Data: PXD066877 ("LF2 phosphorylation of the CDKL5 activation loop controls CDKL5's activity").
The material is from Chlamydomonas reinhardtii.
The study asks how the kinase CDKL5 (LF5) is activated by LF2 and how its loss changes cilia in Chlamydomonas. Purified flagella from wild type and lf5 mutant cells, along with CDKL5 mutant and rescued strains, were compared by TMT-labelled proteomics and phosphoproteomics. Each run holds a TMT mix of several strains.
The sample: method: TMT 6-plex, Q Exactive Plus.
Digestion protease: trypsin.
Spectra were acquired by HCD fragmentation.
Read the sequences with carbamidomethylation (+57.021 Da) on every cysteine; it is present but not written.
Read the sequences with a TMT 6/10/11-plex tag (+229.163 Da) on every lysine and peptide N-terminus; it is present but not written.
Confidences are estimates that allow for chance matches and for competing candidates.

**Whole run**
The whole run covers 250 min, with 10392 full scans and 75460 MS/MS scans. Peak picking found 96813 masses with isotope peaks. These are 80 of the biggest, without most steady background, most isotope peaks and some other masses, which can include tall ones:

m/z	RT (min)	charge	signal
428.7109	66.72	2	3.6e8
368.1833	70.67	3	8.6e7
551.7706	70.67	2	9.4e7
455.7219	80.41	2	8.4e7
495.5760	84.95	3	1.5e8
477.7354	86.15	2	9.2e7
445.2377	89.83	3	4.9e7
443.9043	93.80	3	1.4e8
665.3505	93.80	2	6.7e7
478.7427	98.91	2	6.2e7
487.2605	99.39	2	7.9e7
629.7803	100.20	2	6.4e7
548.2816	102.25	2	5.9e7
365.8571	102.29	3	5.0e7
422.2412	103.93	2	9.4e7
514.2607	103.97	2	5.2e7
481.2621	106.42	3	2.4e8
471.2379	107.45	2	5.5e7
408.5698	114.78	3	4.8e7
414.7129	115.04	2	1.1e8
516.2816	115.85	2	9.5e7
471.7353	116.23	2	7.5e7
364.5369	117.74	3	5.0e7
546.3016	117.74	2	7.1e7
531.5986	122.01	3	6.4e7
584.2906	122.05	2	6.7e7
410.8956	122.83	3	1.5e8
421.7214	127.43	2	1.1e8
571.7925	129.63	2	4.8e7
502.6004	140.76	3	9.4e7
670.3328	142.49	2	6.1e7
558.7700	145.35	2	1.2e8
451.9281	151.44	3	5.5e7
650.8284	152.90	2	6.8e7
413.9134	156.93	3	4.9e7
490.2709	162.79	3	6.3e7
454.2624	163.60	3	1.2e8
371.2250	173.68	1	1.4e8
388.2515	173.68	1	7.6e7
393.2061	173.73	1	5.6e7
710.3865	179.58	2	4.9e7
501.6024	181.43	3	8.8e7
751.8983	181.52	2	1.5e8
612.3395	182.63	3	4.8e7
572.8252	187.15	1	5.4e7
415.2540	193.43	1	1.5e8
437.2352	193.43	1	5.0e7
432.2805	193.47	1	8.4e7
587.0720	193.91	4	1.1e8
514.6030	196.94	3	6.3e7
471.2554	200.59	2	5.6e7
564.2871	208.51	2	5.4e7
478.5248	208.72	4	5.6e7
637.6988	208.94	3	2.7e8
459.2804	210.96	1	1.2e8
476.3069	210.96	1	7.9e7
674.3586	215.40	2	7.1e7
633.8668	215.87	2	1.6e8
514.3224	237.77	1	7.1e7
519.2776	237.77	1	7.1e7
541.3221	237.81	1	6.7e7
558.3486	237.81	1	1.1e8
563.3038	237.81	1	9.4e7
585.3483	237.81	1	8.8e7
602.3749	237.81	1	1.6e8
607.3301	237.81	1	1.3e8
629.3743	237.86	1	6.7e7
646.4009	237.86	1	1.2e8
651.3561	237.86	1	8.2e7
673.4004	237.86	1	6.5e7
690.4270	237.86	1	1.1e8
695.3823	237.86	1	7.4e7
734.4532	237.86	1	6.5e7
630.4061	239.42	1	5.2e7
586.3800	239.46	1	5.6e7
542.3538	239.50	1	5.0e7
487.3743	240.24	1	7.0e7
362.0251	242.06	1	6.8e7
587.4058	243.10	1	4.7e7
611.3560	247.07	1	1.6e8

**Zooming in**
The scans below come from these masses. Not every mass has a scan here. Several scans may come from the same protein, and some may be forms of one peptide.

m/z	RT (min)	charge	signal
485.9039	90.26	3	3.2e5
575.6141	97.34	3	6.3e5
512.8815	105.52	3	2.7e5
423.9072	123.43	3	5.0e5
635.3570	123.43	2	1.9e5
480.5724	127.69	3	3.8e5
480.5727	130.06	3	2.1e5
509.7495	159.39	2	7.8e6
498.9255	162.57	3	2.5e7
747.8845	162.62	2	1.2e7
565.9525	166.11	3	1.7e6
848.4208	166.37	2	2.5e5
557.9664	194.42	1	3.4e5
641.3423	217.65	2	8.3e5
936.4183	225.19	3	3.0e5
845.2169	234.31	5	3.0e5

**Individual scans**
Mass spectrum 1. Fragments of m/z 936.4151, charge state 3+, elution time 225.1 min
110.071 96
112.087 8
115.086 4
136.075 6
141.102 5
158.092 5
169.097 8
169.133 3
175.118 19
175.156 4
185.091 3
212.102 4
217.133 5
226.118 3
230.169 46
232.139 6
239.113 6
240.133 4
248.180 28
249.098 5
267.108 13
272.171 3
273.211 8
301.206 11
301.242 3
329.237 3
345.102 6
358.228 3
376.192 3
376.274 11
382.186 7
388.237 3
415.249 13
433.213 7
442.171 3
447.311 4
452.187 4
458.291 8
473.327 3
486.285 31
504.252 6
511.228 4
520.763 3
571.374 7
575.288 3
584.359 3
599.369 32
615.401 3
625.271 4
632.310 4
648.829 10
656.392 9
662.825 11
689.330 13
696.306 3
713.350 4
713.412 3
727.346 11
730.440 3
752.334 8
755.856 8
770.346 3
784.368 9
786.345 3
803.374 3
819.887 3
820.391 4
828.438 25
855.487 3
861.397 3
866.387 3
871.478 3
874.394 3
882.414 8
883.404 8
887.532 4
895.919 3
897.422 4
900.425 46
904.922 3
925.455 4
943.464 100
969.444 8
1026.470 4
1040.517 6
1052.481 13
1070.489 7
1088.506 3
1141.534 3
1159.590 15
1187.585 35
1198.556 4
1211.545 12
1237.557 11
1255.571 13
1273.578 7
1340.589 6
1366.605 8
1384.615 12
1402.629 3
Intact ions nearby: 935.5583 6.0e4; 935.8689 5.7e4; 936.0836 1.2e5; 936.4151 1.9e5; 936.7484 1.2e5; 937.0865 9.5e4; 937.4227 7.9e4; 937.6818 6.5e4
Assigned peaks:
mz,ion
175.118,y1+ +R
232.139,y2+ +G
376.192,y4+ +GS
433.213,y5+ +G
504.252,y6+ +A
575.288,y7+ +A
632.310,y8+ +G
689.330,y9+ +G
803.374,y10+ +N
900.425,y11+ +P
301.206,b1+ +A
415.249,b2+ +N
486.285,b3+ +A
599.369,b4+ +I
656.392,b5+ +G
713.412,b6+ +G
828.438,b7+ +D
943.464,b8+ +D
1040.517,b9+ +P
1187.585,b10+ +F
662.825,b11++ +H
727.346,b12++ +E
755.856,b13++ +G
784.368,b14++ +G
819.887,b15++ +A
158.092,y1-NH3+
786.345,y10-NH3+
882.414,y11-H2O+
883.404,y11-NH3+
969.444,y12-H3PO4+
1070.489,y13-H3PO4+
1141.534,y14-H3PO4+
1198.556,y15-H3PO4+
1255.571,y16-H3PO4+
1384.615,y17-H3PO4+
925.455,b8-H2O+
861.397,b16-H2O++
904.922,b17-H3PO4++
273.211,a1+
458.291,a3+
571.374,a4+
1159.590,a10+
212.102,internal PN
239.113,internal HE-CO
249.098,internal HE-H2O
267.108,internal HE
345.102,internal GGDD
382.186,internal PFH
511.228,internal PFHE
625.271,internal PFHEGG
110.071,immonium H
112.087,immonium R-NH3
230.169,tag ion
820.391,b15++ 13C
Potential peptides: {"ANAIGGDDPFHEGGATS[Phospho]PNGGAAGGSGR with an M+1 precursor": "98%"}

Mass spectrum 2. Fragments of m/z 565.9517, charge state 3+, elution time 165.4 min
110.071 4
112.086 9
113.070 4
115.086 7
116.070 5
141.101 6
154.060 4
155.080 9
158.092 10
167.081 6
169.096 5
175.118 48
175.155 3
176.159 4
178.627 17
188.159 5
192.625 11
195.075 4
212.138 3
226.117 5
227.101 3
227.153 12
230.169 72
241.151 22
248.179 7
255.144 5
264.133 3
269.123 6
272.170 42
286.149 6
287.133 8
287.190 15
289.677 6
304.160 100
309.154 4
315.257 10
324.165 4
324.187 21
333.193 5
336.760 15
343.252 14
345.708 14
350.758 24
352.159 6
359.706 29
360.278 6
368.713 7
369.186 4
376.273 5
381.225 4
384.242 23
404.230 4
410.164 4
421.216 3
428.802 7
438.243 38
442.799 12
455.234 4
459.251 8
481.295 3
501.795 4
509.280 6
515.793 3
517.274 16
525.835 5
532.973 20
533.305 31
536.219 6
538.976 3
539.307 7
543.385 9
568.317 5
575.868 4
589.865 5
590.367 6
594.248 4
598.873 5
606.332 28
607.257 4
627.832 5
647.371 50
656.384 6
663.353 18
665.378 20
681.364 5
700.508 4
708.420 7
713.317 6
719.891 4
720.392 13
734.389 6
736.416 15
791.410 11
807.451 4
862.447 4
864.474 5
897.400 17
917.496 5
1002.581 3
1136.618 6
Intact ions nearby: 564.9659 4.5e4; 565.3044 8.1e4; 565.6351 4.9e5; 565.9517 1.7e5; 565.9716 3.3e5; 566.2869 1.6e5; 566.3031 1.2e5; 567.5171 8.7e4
Assigned peaks:
mz,ion
175.118,y1+ +R
272.170,y2+ +P
536.219,y4+ +PS[Phospho]
607.257,y5+ +A
287.190,b1+ +G
384.242,b2+ +P
481.295,b3+ +P
665.378,b5+ +PS
736.416,b6+ +A
807.451,b7+ +A
864.474,b8+ +G
158.092,y1-NH3+
255.144,y2-NH3+
438.243,y4-H3PO4+
509.280,y5-H3PO4+
606.332,y6-H3PO4+
663.353,y7-H3PO4+
734.389,y8-H3PO4+
791.410,y9-H3PO4+
862.447,y10-H3PO4+
647.371,b5-H2O+
917.496,b9-H2O+
708.420,a6+
226.117,internal AGP
287.133,internal SAAG
112.086,immonium R-NH3
230.169,tag ion
Potential peptides: {"GPPPSAAGAGPAPS[Phospho]PR": "99%"}

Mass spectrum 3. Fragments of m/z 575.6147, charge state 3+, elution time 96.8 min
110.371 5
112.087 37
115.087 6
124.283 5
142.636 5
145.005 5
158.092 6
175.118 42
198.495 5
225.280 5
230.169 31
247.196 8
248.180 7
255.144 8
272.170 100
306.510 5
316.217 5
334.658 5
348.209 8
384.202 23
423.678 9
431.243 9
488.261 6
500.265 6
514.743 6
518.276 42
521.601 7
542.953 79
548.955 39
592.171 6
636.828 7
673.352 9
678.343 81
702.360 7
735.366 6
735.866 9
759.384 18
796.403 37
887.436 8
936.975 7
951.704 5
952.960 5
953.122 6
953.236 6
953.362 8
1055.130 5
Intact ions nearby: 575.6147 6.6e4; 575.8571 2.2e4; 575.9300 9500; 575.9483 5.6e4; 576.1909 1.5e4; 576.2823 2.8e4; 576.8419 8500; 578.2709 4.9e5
Assigned peaks:
mz,ion
175.118,y1+ +R
272.170,y2+ +P
431.243,b2+ +NS
518.276,b3+ +S
702.360,b5+ +PS
759.384,b6+ +G
887.436,b8+ +AG
636.828,b12++
158.092,y1-NH3+
255.144,y2-NH3+
500.265,b3-H2O+
678.343,b13-H3PO4++
316.217,a1+
542.953,parent-H3PO4+++
112.087,immonium R-NH3
230.169,tag ion
Potential peptides: {"NSSPSGAGASART[Phospho]PR": "90%", "NSSPSGAGAS[Phospho]ARTPR": "5%"}
Positional isomers that this scan does not fully resolve.

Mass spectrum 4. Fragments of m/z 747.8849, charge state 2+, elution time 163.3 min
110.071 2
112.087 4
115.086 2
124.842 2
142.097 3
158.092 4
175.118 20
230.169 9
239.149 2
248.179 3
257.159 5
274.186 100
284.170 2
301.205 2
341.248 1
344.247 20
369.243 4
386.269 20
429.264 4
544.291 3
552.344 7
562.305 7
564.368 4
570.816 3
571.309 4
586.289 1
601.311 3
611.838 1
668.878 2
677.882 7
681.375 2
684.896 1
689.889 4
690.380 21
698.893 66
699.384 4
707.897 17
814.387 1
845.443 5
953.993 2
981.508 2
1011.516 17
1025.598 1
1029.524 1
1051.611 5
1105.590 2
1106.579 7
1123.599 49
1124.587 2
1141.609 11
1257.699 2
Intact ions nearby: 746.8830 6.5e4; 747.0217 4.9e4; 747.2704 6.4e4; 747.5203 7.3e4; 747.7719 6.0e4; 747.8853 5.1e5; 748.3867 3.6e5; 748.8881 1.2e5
Assigned peaks:
mz,ion
175.118,y1+ +R
274.186,y2+ +V
845.443,y9+
386.269,b1+ +R
158.092,y1-NH3+
257.159,y2-NH3+
1011.516,y11-H3PO4+
552.344,b3-H3PO4+
1123.599,b10-H3PO4+
562.305,b10-H3PO4++
611.838,b11-H3PO4++
698.893,parent-H3PO4++
112.087,immonium R-NH3
230.169,tag ion
Potential peptides: {"RPS[Phospho]GSGVVGDVR": "90%"}

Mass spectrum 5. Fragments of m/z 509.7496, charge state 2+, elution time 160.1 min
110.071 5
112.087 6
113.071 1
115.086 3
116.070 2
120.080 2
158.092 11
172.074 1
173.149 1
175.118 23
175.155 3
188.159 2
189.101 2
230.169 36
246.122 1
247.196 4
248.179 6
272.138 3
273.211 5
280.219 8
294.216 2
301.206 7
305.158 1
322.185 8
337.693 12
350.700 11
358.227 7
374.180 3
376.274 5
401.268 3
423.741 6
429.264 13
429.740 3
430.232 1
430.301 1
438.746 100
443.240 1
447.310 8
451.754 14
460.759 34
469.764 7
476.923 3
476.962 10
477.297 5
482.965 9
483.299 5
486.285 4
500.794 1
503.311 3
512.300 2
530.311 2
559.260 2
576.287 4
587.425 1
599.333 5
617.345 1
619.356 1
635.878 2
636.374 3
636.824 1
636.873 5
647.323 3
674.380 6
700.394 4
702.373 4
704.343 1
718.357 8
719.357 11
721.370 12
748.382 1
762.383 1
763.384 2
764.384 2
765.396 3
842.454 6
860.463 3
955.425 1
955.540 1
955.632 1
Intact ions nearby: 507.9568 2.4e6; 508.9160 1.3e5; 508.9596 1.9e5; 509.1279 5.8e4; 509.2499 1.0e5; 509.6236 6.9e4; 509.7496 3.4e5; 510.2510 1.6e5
Assigned peaks:
mz,ion
175.118,y1+ +R
322.185,y2+ +F
301.206,b1+ +A
358.227,b2+ +G
429.264,b3+ +A
530.311,b4+ +T
158.092,y1-NH3+
305.158,y2-NH3+
512.300,b4-H2O+
599.333,b5-H3PO4+
273.211,a1+
401.268,a3+
460.759,parent-H3PO4++
112.087,immonium R-NH3
120.080,immonium F
230.169,tag ion
Potential peptides: {"AGATS[Phospho]FR": "90%", "AGAT[Phospho]SFR": "5%"}
Positional isomers that this scan does not fully resolve.

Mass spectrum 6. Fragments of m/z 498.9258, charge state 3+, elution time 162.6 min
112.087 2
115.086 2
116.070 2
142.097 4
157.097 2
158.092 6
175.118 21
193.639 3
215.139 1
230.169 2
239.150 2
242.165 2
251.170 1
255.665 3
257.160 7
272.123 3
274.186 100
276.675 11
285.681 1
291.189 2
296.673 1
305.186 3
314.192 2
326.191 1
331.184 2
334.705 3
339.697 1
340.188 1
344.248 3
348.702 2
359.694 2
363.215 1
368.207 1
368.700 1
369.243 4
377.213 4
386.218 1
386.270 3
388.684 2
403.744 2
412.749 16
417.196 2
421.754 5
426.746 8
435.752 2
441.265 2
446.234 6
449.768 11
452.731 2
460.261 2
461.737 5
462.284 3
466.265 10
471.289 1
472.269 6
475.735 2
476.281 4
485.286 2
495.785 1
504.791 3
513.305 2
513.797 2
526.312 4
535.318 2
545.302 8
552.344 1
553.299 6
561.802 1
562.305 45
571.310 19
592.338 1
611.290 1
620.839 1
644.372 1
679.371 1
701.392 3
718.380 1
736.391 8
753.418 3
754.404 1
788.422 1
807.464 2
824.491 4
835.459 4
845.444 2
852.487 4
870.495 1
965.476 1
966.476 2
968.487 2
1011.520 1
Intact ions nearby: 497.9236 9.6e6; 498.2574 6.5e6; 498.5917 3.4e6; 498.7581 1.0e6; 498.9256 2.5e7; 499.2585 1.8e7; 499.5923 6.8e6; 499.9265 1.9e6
The same neutral mass as scan 4, in a different charge state. Shared peaks include scan 4's b1+, y1+, y2+ and y9+.
Assigned peaks:
mz,ion
175.118,y1+ +R
274.186,y2+ +V
446.234,y4+ +GD
545.302,y5+ +V
644.372,y6+ +V
701.392,y7+ +G
788.422,y8+ +S
845.444,y9+ +G
386.270,b1+ +R
193.639,b1++
242.165,b2++ +P
475.735,b7++
611.290,b10++ +VGD
158.092,y1-NH3+
257.160,y2-NH3+
1011.520,y11-H3PO4+
552.344,b3-H3PO4+
276.675,b3-H3PO4++
305.186,b4-H3PO4++
348.702,b5-H3PO4++
388.684,b5-H2O++
753.418,b6-H3PO4+
377.213,b6-H3PO4++
417.196,b6-H2O++
852.487,b7-H3PO4+
426.746,b7-H3PO4++
476.281,b8-H3PO4++
504.791,b9-H3PO4++
562.305,b10-H3PO4++
466.265,parent-H3PO4+++
157.097,internal GV
272.123,internal VGD
112.087,immonium R-NH3
230.169,tag ion
Potential peptides: {"RPS[Phospho]GSGVVGDVR": "98%"}

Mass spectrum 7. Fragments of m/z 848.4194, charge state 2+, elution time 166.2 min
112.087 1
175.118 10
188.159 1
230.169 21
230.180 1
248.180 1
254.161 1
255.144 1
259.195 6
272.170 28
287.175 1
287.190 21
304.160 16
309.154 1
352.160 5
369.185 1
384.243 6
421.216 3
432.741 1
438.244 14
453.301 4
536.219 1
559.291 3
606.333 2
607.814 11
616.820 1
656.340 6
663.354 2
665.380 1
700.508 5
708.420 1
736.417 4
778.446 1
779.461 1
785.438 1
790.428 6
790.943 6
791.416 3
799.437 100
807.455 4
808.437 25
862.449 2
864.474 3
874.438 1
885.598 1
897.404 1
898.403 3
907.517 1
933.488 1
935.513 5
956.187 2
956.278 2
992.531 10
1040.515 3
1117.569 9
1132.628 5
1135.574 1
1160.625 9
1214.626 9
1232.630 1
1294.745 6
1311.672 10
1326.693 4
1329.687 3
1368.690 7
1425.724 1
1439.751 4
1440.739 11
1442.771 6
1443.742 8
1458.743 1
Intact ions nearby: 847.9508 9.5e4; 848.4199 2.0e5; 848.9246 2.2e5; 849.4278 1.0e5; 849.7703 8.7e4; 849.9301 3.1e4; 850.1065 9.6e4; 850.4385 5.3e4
Same neutral mass as scan 2, at another charge. Recurring here: scan 2's b2+, b5+, b6+, b7+, b8+, y1+, y2+ and y4+.
Assigned peaks:
mz,ion
175.118,y1+ +R
272.170,y2+ +P
536.219,y4+ +PS[Phospho]
287.190,b1+ +G
384.243,b2+ +P
665.380,b5+ +PPS
736.417,b6+ +A
807.455,b7+ +A
864.474,b8+ +G
935.513,b9+ +A
992.531,b10+ +G
1160.625,b12+ +PA
254.161,y2-H2O+
255.144,y2-NH3+
438.244,y4-H3PO4+
606.333,y6-H3PO4+
663.354,y7-H3PO4+
791.416,y9-H3PO4+
862.449,y10-H3PO4+
933.488,y11-H3PO4+
1117.569,y13-H3PO4+
559.291,y13-H3PO4++
1214.626,y14-H3PO4+
607.814,y14-H3PO4++
1311.672,y15-H3PO4+
656.340,y15-H3PO4++
1326.693,b14-H3PO4+
259.195,a1+
453.301,a3+
708.420,a6+
779.461,a7+
907.517,a9+
1132.628,a12+
799.437,parent-H3PO4++
112.087,immonium R-NH3
230.169,tag ion
Potential peptides: {"GPPPSAAGAGPAPS[Phospho]PR": "90%"}

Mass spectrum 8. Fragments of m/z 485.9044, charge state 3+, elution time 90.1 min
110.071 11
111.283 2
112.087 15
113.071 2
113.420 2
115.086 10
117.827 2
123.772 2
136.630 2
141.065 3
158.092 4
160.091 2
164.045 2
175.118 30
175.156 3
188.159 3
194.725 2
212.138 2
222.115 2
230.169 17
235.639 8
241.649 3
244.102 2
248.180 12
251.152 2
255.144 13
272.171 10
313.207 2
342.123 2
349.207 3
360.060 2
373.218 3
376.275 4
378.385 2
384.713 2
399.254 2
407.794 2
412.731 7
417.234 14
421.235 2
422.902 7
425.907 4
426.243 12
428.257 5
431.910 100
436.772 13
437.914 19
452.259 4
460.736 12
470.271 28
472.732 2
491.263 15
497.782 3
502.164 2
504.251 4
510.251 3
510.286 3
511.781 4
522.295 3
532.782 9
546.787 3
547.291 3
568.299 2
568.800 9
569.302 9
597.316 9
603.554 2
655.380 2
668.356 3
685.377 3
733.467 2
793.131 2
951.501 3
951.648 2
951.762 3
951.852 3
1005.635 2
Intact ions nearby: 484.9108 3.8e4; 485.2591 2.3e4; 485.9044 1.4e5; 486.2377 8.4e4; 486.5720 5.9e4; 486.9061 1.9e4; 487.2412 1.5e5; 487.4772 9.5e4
Assigned peaks:
mz,ion
175.118,y1+ +R
272.171,y2+ +P
373.218,y3+ +T
470.271,y4+ +P
235.639,y4++
349.207,y6++ +AR
421.235,y8++ +GS
158.092,y1-NH3+
255.144,y2-NH3+
452.259,y4-H2O+
491.263,y10-H3PO4++
426.243,internal ARPT
112.087,immonium R-NH3
230.169,tag ion
Potential peptides: {"M[Oxidation]GT[Phospho]GSARPTPR": "80%", "M[Oxidation]GTGS[Phospho]ARPTPR": "20%"}
Positional isomers that this scan does not fully resolve.

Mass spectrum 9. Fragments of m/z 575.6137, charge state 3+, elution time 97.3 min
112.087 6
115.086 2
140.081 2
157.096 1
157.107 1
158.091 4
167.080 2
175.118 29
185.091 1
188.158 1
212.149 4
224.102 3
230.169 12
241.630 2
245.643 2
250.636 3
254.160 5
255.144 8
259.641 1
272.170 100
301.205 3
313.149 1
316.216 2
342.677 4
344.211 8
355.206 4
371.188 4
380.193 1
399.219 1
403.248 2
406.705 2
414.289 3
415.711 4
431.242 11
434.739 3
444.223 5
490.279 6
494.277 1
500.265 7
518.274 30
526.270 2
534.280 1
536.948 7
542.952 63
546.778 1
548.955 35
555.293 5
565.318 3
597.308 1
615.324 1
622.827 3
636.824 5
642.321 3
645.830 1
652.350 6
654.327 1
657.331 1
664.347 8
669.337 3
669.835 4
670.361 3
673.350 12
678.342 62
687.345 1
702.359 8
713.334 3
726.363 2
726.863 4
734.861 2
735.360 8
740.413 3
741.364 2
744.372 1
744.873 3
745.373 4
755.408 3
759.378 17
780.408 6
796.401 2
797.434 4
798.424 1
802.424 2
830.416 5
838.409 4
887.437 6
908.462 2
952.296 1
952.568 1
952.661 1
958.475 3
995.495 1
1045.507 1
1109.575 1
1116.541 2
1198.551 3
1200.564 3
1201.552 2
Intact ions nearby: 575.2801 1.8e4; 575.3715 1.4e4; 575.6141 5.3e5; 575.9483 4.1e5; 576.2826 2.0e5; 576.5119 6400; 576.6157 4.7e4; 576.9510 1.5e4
Same precursor as scan 3. The peaks in common include scan 3's b2+, b3+, b5+, b6+, b8+, b12++, y1+ and y2+.
Assigned peaks:
mz,ion
175.118,y1+ +R
272.170,y2+ +P
344.211,b1+ +N
431.242,b2+ +S
518.274,b3+ +S
615.324,b4+ +P
702.359,b5+ +S
759.378,b6+ +G
830.416,b7+ +A
887.437,b8+ +G
958.475,b9+ +A
1045.507,b10+ +S
1116.541,b11+ +A
636.824,b12++ +R
157.107,y1-H2O+
158.091,y1-NH3+
254.160,y2-H2O+
255.144,y2-NH3+
355.206,y3-H3PO4+
740.413,y7-H3PO4+
797.434,y8-H3PO4+
399.219,y8-H3PO4++
434.739,y9-H3PO4++
1109.575,y12-H3PO4+
555.293,y12-H3PO4++
642.321,y14-H3PO4++
500.265,b3-H2O+
741.364,b6-H2O+
678.342,b13-H3PO4++
726.863,b14-H3PO4++
316.216,a1+
403.248,a2+
490.279,a3+
802.424,a7+
542.952,parent-H3PO4+++
157.096,internal SP-CO
167.080,internal SP-H2O
185.091,internal SP
313.149,internal PSGA
112.087,immonium R-NH3
230.169,tag ion
Potential peptides: {"NSSPSGAGASART[Phospho]PR": "99%"}

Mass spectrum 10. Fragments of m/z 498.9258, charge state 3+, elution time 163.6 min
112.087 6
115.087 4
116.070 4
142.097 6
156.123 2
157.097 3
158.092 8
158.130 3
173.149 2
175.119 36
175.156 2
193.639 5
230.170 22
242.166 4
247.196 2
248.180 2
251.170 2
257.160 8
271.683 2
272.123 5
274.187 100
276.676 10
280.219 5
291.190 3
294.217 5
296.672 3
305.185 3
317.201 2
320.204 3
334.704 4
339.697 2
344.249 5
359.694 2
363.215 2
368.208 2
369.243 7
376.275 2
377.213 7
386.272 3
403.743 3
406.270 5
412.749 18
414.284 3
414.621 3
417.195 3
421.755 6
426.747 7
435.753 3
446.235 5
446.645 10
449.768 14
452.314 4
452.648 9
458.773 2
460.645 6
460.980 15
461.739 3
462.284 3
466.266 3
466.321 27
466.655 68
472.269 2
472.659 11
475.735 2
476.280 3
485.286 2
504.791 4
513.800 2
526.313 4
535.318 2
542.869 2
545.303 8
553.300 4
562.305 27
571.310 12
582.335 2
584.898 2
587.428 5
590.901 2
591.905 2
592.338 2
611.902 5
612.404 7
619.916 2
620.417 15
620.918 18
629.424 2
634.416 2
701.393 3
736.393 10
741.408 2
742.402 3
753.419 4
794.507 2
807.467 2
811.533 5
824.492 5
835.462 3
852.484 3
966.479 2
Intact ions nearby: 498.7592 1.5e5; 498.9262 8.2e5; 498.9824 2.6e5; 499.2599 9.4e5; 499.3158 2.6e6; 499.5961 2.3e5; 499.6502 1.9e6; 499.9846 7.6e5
The same precursor as scan 6. The peaks in common include that scan's b1++, b2++, b7++, y1+, y2+, y4+, y5+ and y7+.
Assigned peaks:
mz,ion
175.119,y1+ +R
274.187,y2+ +V
446.235,y4+ +GD
545.303,y5+ +V
701.393,y7+ +GV
386.272,b1+ +R
193.639,b1++
242.166,b2++ +P
475.735,b7++
158.092,y1-NH3+
257.160,y2-NH3+
276.676,b3-H3PO4++
305.185,b4-H3PO4++
753.419,b6-H3PO4+
377.213,b6-H3PO4++
417.195,b6-H2O++
852.484,b7-H3PO4+
426.747,b7-H3PO4++
476.280,b8-H3PO4++
504.791,b9-H3PO4++
562.305,b10-H3PO4++
466.266,parent-H3PO4+++
272.123,internal VGD
112.087,immonium R-NH3
230.170,tag ion
Potential peptides: {"RPS[Phospho]GSGVVGDVR": "95%"}

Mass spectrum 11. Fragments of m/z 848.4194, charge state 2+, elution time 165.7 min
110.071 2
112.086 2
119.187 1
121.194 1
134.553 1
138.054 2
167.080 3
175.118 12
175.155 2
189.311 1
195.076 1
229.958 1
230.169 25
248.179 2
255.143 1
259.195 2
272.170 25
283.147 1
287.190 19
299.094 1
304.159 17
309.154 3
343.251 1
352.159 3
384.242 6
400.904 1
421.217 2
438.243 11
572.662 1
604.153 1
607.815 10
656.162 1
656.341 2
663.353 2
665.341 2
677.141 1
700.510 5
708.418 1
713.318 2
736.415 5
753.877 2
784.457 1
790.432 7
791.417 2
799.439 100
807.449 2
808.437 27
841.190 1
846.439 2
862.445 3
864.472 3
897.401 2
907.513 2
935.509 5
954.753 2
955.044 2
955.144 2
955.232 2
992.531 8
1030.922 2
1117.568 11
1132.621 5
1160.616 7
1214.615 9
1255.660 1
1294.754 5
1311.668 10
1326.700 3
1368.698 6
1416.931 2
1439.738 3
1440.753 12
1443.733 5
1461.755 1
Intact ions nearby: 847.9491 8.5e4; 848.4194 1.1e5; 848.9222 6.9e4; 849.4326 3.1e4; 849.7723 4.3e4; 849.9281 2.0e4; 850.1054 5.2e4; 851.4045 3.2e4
The same precursor as scan 7. Recurring here: that scan's b6+, b7+, b8+, b9+, b10+, b12+, y1+ and y2+.
Assigned peaks:
mz,ion
175.118,y1+ +R
272.170,y2+ +P
287.190,b1+ +G
384.242,b2+ +P
736.415,b6+
807.449,b7+ +A
864.472,b8+ +G
935.509,b9+ +A
992.531,b10+ +G
1160.616,b12+ +PA
255.143,y2-NH3+
438.243,y4-H3PO4+
663.353,y7-H3PO4+
791.417,y9-H3PO4+
862.445,y10-H3PO4+
1117.568,y13-H3PO4+
1214.615,y14-H3PO4+
607.815,y14-H3PO4++
1311.668,y15-H3PO4+
656.341,y15-H3PO4++
1326.700,b14-H3PO4+
259.195,a1+
708.418,a6+
907.513,a9+
1132.621,a12+
799.439,parent-H3PO4++
112.086,immonium R-NH3
230.169,tag ion
Potential peptides: {"GPPPSAAGAGPAPS[Phospho]PR": "90%"}

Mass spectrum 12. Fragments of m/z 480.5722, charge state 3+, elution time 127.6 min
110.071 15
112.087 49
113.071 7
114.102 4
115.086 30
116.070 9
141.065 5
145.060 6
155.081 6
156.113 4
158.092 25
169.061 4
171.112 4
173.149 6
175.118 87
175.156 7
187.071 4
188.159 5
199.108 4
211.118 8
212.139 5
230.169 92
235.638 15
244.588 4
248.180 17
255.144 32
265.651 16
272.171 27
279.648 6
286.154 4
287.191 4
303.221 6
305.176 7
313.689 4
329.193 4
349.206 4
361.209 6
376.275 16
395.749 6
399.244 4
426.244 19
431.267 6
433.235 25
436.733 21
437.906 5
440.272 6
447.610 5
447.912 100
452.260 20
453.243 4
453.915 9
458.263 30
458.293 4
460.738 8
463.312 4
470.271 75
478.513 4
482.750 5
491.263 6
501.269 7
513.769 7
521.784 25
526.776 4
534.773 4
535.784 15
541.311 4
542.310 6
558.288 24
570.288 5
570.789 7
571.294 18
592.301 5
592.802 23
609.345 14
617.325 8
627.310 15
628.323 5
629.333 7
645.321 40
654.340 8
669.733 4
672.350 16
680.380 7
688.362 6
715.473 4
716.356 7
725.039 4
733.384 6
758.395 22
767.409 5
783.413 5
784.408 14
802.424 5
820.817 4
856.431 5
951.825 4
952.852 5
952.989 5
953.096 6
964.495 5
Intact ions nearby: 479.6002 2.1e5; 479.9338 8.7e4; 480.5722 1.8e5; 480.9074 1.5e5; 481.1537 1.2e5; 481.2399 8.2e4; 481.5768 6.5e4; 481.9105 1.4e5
Assigned peaks:
mz,ion
175.118,y1+ +R
272.171,y2+ +P
470.271,y4+ +PT
235.638,y4++
313.689,y5++ +R
349.206,y6++ +A
361.209,b1+ +M
158.092,y1-NH3+
255.144,y2-NH3+
452.260,y4-H2O+
453.243,y4-NH3+
609.345,y5-NH3+
305.176,y5-NH3++
680.380,y6-NH3+
767.409,y7-NH3+
491.263,y10-H3PO4++
501.269,b3-H3PO4+
558.288,b4-H3PO4+
645.321,b5-H3PO4+
716.356,b6-H3PO4+
436.733,b7-H3PO4++
535.784,b9-H3PO4++
447.912,parent-H3PO4+++
145.060,internal GS
171.112,internal PT-CO
199.108,internal PT
426.244,internal ARPT
112.087,immonium R-NH3
230.169,tag ion
Potential peptides: {"MGT[Phospho]GSARPTPR": "90%", "MGTGS[Phospho]ARPTPR": "5%"}
Positional isomers that this scan does not fully resolve.

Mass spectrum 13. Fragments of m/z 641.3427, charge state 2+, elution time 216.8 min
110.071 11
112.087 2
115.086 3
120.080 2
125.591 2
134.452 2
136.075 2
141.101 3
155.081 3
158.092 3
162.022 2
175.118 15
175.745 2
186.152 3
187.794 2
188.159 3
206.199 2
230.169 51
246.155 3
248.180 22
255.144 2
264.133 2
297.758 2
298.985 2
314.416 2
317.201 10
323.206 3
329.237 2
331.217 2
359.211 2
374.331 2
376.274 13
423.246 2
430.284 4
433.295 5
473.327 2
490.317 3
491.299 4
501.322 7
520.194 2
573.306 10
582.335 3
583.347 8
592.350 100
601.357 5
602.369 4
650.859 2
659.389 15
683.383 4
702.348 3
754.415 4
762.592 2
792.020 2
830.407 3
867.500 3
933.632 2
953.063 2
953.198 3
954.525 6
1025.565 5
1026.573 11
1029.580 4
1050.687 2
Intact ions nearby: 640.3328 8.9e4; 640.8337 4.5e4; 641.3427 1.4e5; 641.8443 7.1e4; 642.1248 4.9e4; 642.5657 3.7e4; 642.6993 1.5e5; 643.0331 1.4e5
Assigned peaks:
mz,ion
175.118,y1+ +R
246.155,y2+ +A
317.201,b1+ +S
430.284,b2+ +I
501.322,b3+ +A
602.369,b4+ +T
659.389,b5+ +G
158.092,y1-NH3+
582.335,y6-H3PO4+
683.383,y7-H3PO4+
754.415,y8-H3PO4+
867.500,y9-H3PO4+
473.327,a3+
592.350,parent-H3PO4++
155.081,internal GP
112.087,immonium R-NH3
230.169,tag ion
Potential peptides: {"SIATGPLS[Phospho]AR": "98%"}

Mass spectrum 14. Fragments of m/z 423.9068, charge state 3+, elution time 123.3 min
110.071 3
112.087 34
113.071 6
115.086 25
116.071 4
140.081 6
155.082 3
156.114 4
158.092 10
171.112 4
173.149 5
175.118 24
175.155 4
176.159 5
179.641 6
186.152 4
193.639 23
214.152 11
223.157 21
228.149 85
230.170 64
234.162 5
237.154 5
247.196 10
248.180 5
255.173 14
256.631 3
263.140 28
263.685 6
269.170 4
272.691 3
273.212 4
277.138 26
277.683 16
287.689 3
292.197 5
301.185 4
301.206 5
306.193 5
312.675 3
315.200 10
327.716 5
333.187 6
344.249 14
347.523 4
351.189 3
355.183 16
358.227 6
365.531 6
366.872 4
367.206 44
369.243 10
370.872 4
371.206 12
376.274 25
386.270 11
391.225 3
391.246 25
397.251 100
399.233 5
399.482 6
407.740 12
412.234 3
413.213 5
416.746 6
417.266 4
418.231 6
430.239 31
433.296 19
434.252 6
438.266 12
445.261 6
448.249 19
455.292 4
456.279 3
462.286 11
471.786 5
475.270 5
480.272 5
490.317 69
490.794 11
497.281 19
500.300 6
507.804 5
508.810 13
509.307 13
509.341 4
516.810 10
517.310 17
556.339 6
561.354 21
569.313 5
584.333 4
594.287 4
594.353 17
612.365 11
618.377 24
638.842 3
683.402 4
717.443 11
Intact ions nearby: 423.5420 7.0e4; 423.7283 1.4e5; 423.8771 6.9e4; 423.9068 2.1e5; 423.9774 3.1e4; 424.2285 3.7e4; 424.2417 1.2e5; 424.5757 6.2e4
Assigned peaks:
mz,ion
376.274,y1+ +K
433.296,y2+ +G
490.317,y3+ +G
561.354,y4+ +A
618.377,y5+ +G
717.443,y6+ +V
386.270,b1+ +R
193.639,b1++
277.138,b2++ +S[Phospho]
355.183,b4++ +VG
455.292,b2-H3PO4+
228.149,b2-H3PO4++
277.683,b3-H3PO4++
306.193,b4-H3PO4++
391.246,parent-H3PO4+++
418.231,parent-NH3+++
112.087,immonium R-NH3
230.170,tag ion
Potential peptides: {"RS[Phospho]VGAGGK": "99%"}

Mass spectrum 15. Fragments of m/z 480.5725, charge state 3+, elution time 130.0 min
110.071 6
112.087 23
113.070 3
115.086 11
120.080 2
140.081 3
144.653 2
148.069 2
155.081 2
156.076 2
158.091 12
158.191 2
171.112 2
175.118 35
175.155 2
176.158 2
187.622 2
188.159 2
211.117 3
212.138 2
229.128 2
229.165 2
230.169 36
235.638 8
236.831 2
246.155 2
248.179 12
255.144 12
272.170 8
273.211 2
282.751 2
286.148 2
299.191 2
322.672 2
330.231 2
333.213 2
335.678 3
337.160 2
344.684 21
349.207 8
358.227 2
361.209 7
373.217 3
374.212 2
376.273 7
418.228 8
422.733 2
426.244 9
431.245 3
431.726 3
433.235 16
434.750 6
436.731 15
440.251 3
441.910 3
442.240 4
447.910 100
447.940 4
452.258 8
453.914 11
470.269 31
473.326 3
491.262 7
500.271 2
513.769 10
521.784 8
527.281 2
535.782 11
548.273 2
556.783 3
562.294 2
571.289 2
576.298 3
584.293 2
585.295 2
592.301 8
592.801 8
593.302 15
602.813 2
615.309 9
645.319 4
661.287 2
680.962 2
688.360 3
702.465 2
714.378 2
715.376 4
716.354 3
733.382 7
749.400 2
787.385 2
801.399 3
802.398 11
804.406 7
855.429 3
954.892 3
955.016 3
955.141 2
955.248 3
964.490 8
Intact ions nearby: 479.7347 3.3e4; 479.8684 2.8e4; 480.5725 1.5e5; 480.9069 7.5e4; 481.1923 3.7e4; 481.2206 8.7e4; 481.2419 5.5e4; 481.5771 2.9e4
Same precursor as scan 12, but 2 min later. A modification may sit on another residue here, which would move the fragments between the two sites. Shared peaks include scan 12's b1+, y1+, y2+, y4+, y4++ and y6++.
Assigned peaks:
mz,ion
175.118,y1+ +R
272.170,y2+ +P
373.217,y3+ +T
470.269,y4+ +P
235.638,y4++
349.207,y6++ +AR
361.209,b1+ +M
418.228,b2+ +G
576.298,b4+ +TG
158.091,y1-NH3+
255.144,y2-NH3+
452.258,y4-H2O+
491.262,y10-H3PO4++
645.319,b5-H3PO4+
716.354,b6-H3PO4+
436.731,b7-H3PO4++
535.782,b9-H3PO4++
333.213,a1+
447.910,parent-H3PO4+++
426.244,internal ARPT
112.087,immonium R-NH3
230.169,tag ion
Potential peptides: {"MGTGS[Phospho]ARPTPR": "95%"}

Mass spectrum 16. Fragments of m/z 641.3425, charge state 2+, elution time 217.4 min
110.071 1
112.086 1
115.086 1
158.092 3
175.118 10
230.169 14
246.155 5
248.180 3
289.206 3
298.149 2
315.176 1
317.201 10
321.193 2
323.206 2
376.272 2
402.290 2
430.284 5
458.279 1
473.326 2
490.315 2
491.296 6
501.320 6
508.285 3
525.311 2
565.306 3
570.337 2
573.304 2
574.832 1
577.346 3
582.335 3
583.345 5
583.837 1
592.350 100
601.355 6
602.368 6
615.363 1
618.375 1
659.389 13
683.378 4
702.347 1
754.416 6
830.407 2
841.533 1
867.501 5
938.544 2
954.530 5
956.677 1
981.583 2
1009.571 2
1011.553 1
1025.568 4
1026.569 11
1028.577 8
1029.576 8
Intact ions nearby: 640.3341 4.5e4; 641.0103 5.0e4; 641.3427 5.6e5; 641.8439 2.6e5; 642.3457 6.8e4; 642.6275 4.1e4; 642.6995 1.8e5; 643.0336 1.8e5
Same precursor as scan 13. Shared peaks include that scan's b1+, b2+, b3+, b4+, b5+, y1+ and y2+.
Assigned peaks:
mz,ion
175.118,y1+ +R
246.155,y2+ +A
317.201,b1+ +S
430.284,b2+ +I
501.320,b3+ +A
602.368,b4+ +T
659.389,b5+ +G
158.092,y1-NH3+
315.176,y3-H3PO4+
525.311,y5-H3PO4+
582.335,y6-H3PO4+
683.378,y7-H3PO4+
754.416,y8-H3PO4+
867.501,y9-H3PO4+
938.544,b8-H3PO4+
289.206,a1+
402.290,a2+
473.326,a3+
592.350,parent-H3PO4++
112.086,immonium R-NH3
230.169,tag ion
Potential peptides: {"SIATGPLS[Phospho]AR": "99%"}

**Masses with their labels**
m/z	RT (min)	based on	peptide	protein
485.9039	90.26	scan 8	M[Oxidation]GT[Phospho]GSARPTPR (site uncertain)	Uncharacterized protein (A0A2K3D8B9)
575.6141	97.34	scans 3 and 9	NSSPSGAGASART[Phospho]PR	Uncharacterized protein (A0A2K3D8B9)
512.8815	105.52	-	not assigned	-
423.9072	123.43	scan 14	RS[Phospho]VGAGGK	Uncharacterized protein (A0A2K3D8B9)
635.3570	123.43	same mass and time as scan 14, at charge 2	RS[Phospho]VGAGGK	Uncharacterized protein (A0A2K3D8B9)
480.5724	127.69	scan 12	MGT[Phospho]GSARPTPR (site uncertain)	Uncharacterized protein (A0A2K3D8B9)
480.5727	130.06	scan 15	MGTGS[Phospho]ARPTPR	Uncharacterized protein (A0A2K3D8B9)
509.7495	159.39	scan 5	AGATS[Phospho]FR (site uncertain)	Uncharacterized protein (A0A2K3D8B9)
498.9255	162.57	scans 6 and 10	RPS[Phospho]GSGVVGDVR	Uncharacterized protein (A0A2K3D8B9)
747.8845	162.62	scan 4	RPS[Phospho]GSGVVGDVR	Uncharacterized protein (A0A2K3D8B9)
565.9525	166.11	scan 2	GPPPSAAGAGPAPS[Phospho]PR	Uncharacterized protein (A0A2K3D8B9)
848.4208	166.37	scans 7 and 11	GPPPSAAGAGPAPS[Phospho]PR	Uncharacterized protein (A0A2K3D8B9)
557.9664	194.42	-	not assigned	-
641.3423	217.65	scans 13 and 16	SIATGPLS[Phospho]AR	Uncharacterized protein (A0A2K3D8B9)
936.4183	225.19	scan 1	ANAIGGDDPFHEGGATS[Phospho]PNGGAAGGSGR with an M+1 precursor	Uncharacterized protein (A0A2K3D8B9)
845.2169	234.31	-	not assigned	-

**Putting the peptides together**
- Scans 1, 2, 3, 4, 5, 6, 7, 8, 9, 10, 11, 12, 13, 14, 15 and 16: 8 peptides of Uncharacterized protein (CHLRE_11g475600v5, A0A2K3D8B9). These scans cover residues 2823-2838, 2863-2874, 2878-2885, 3046-3073 and 3385-3427 of its 3707 residues.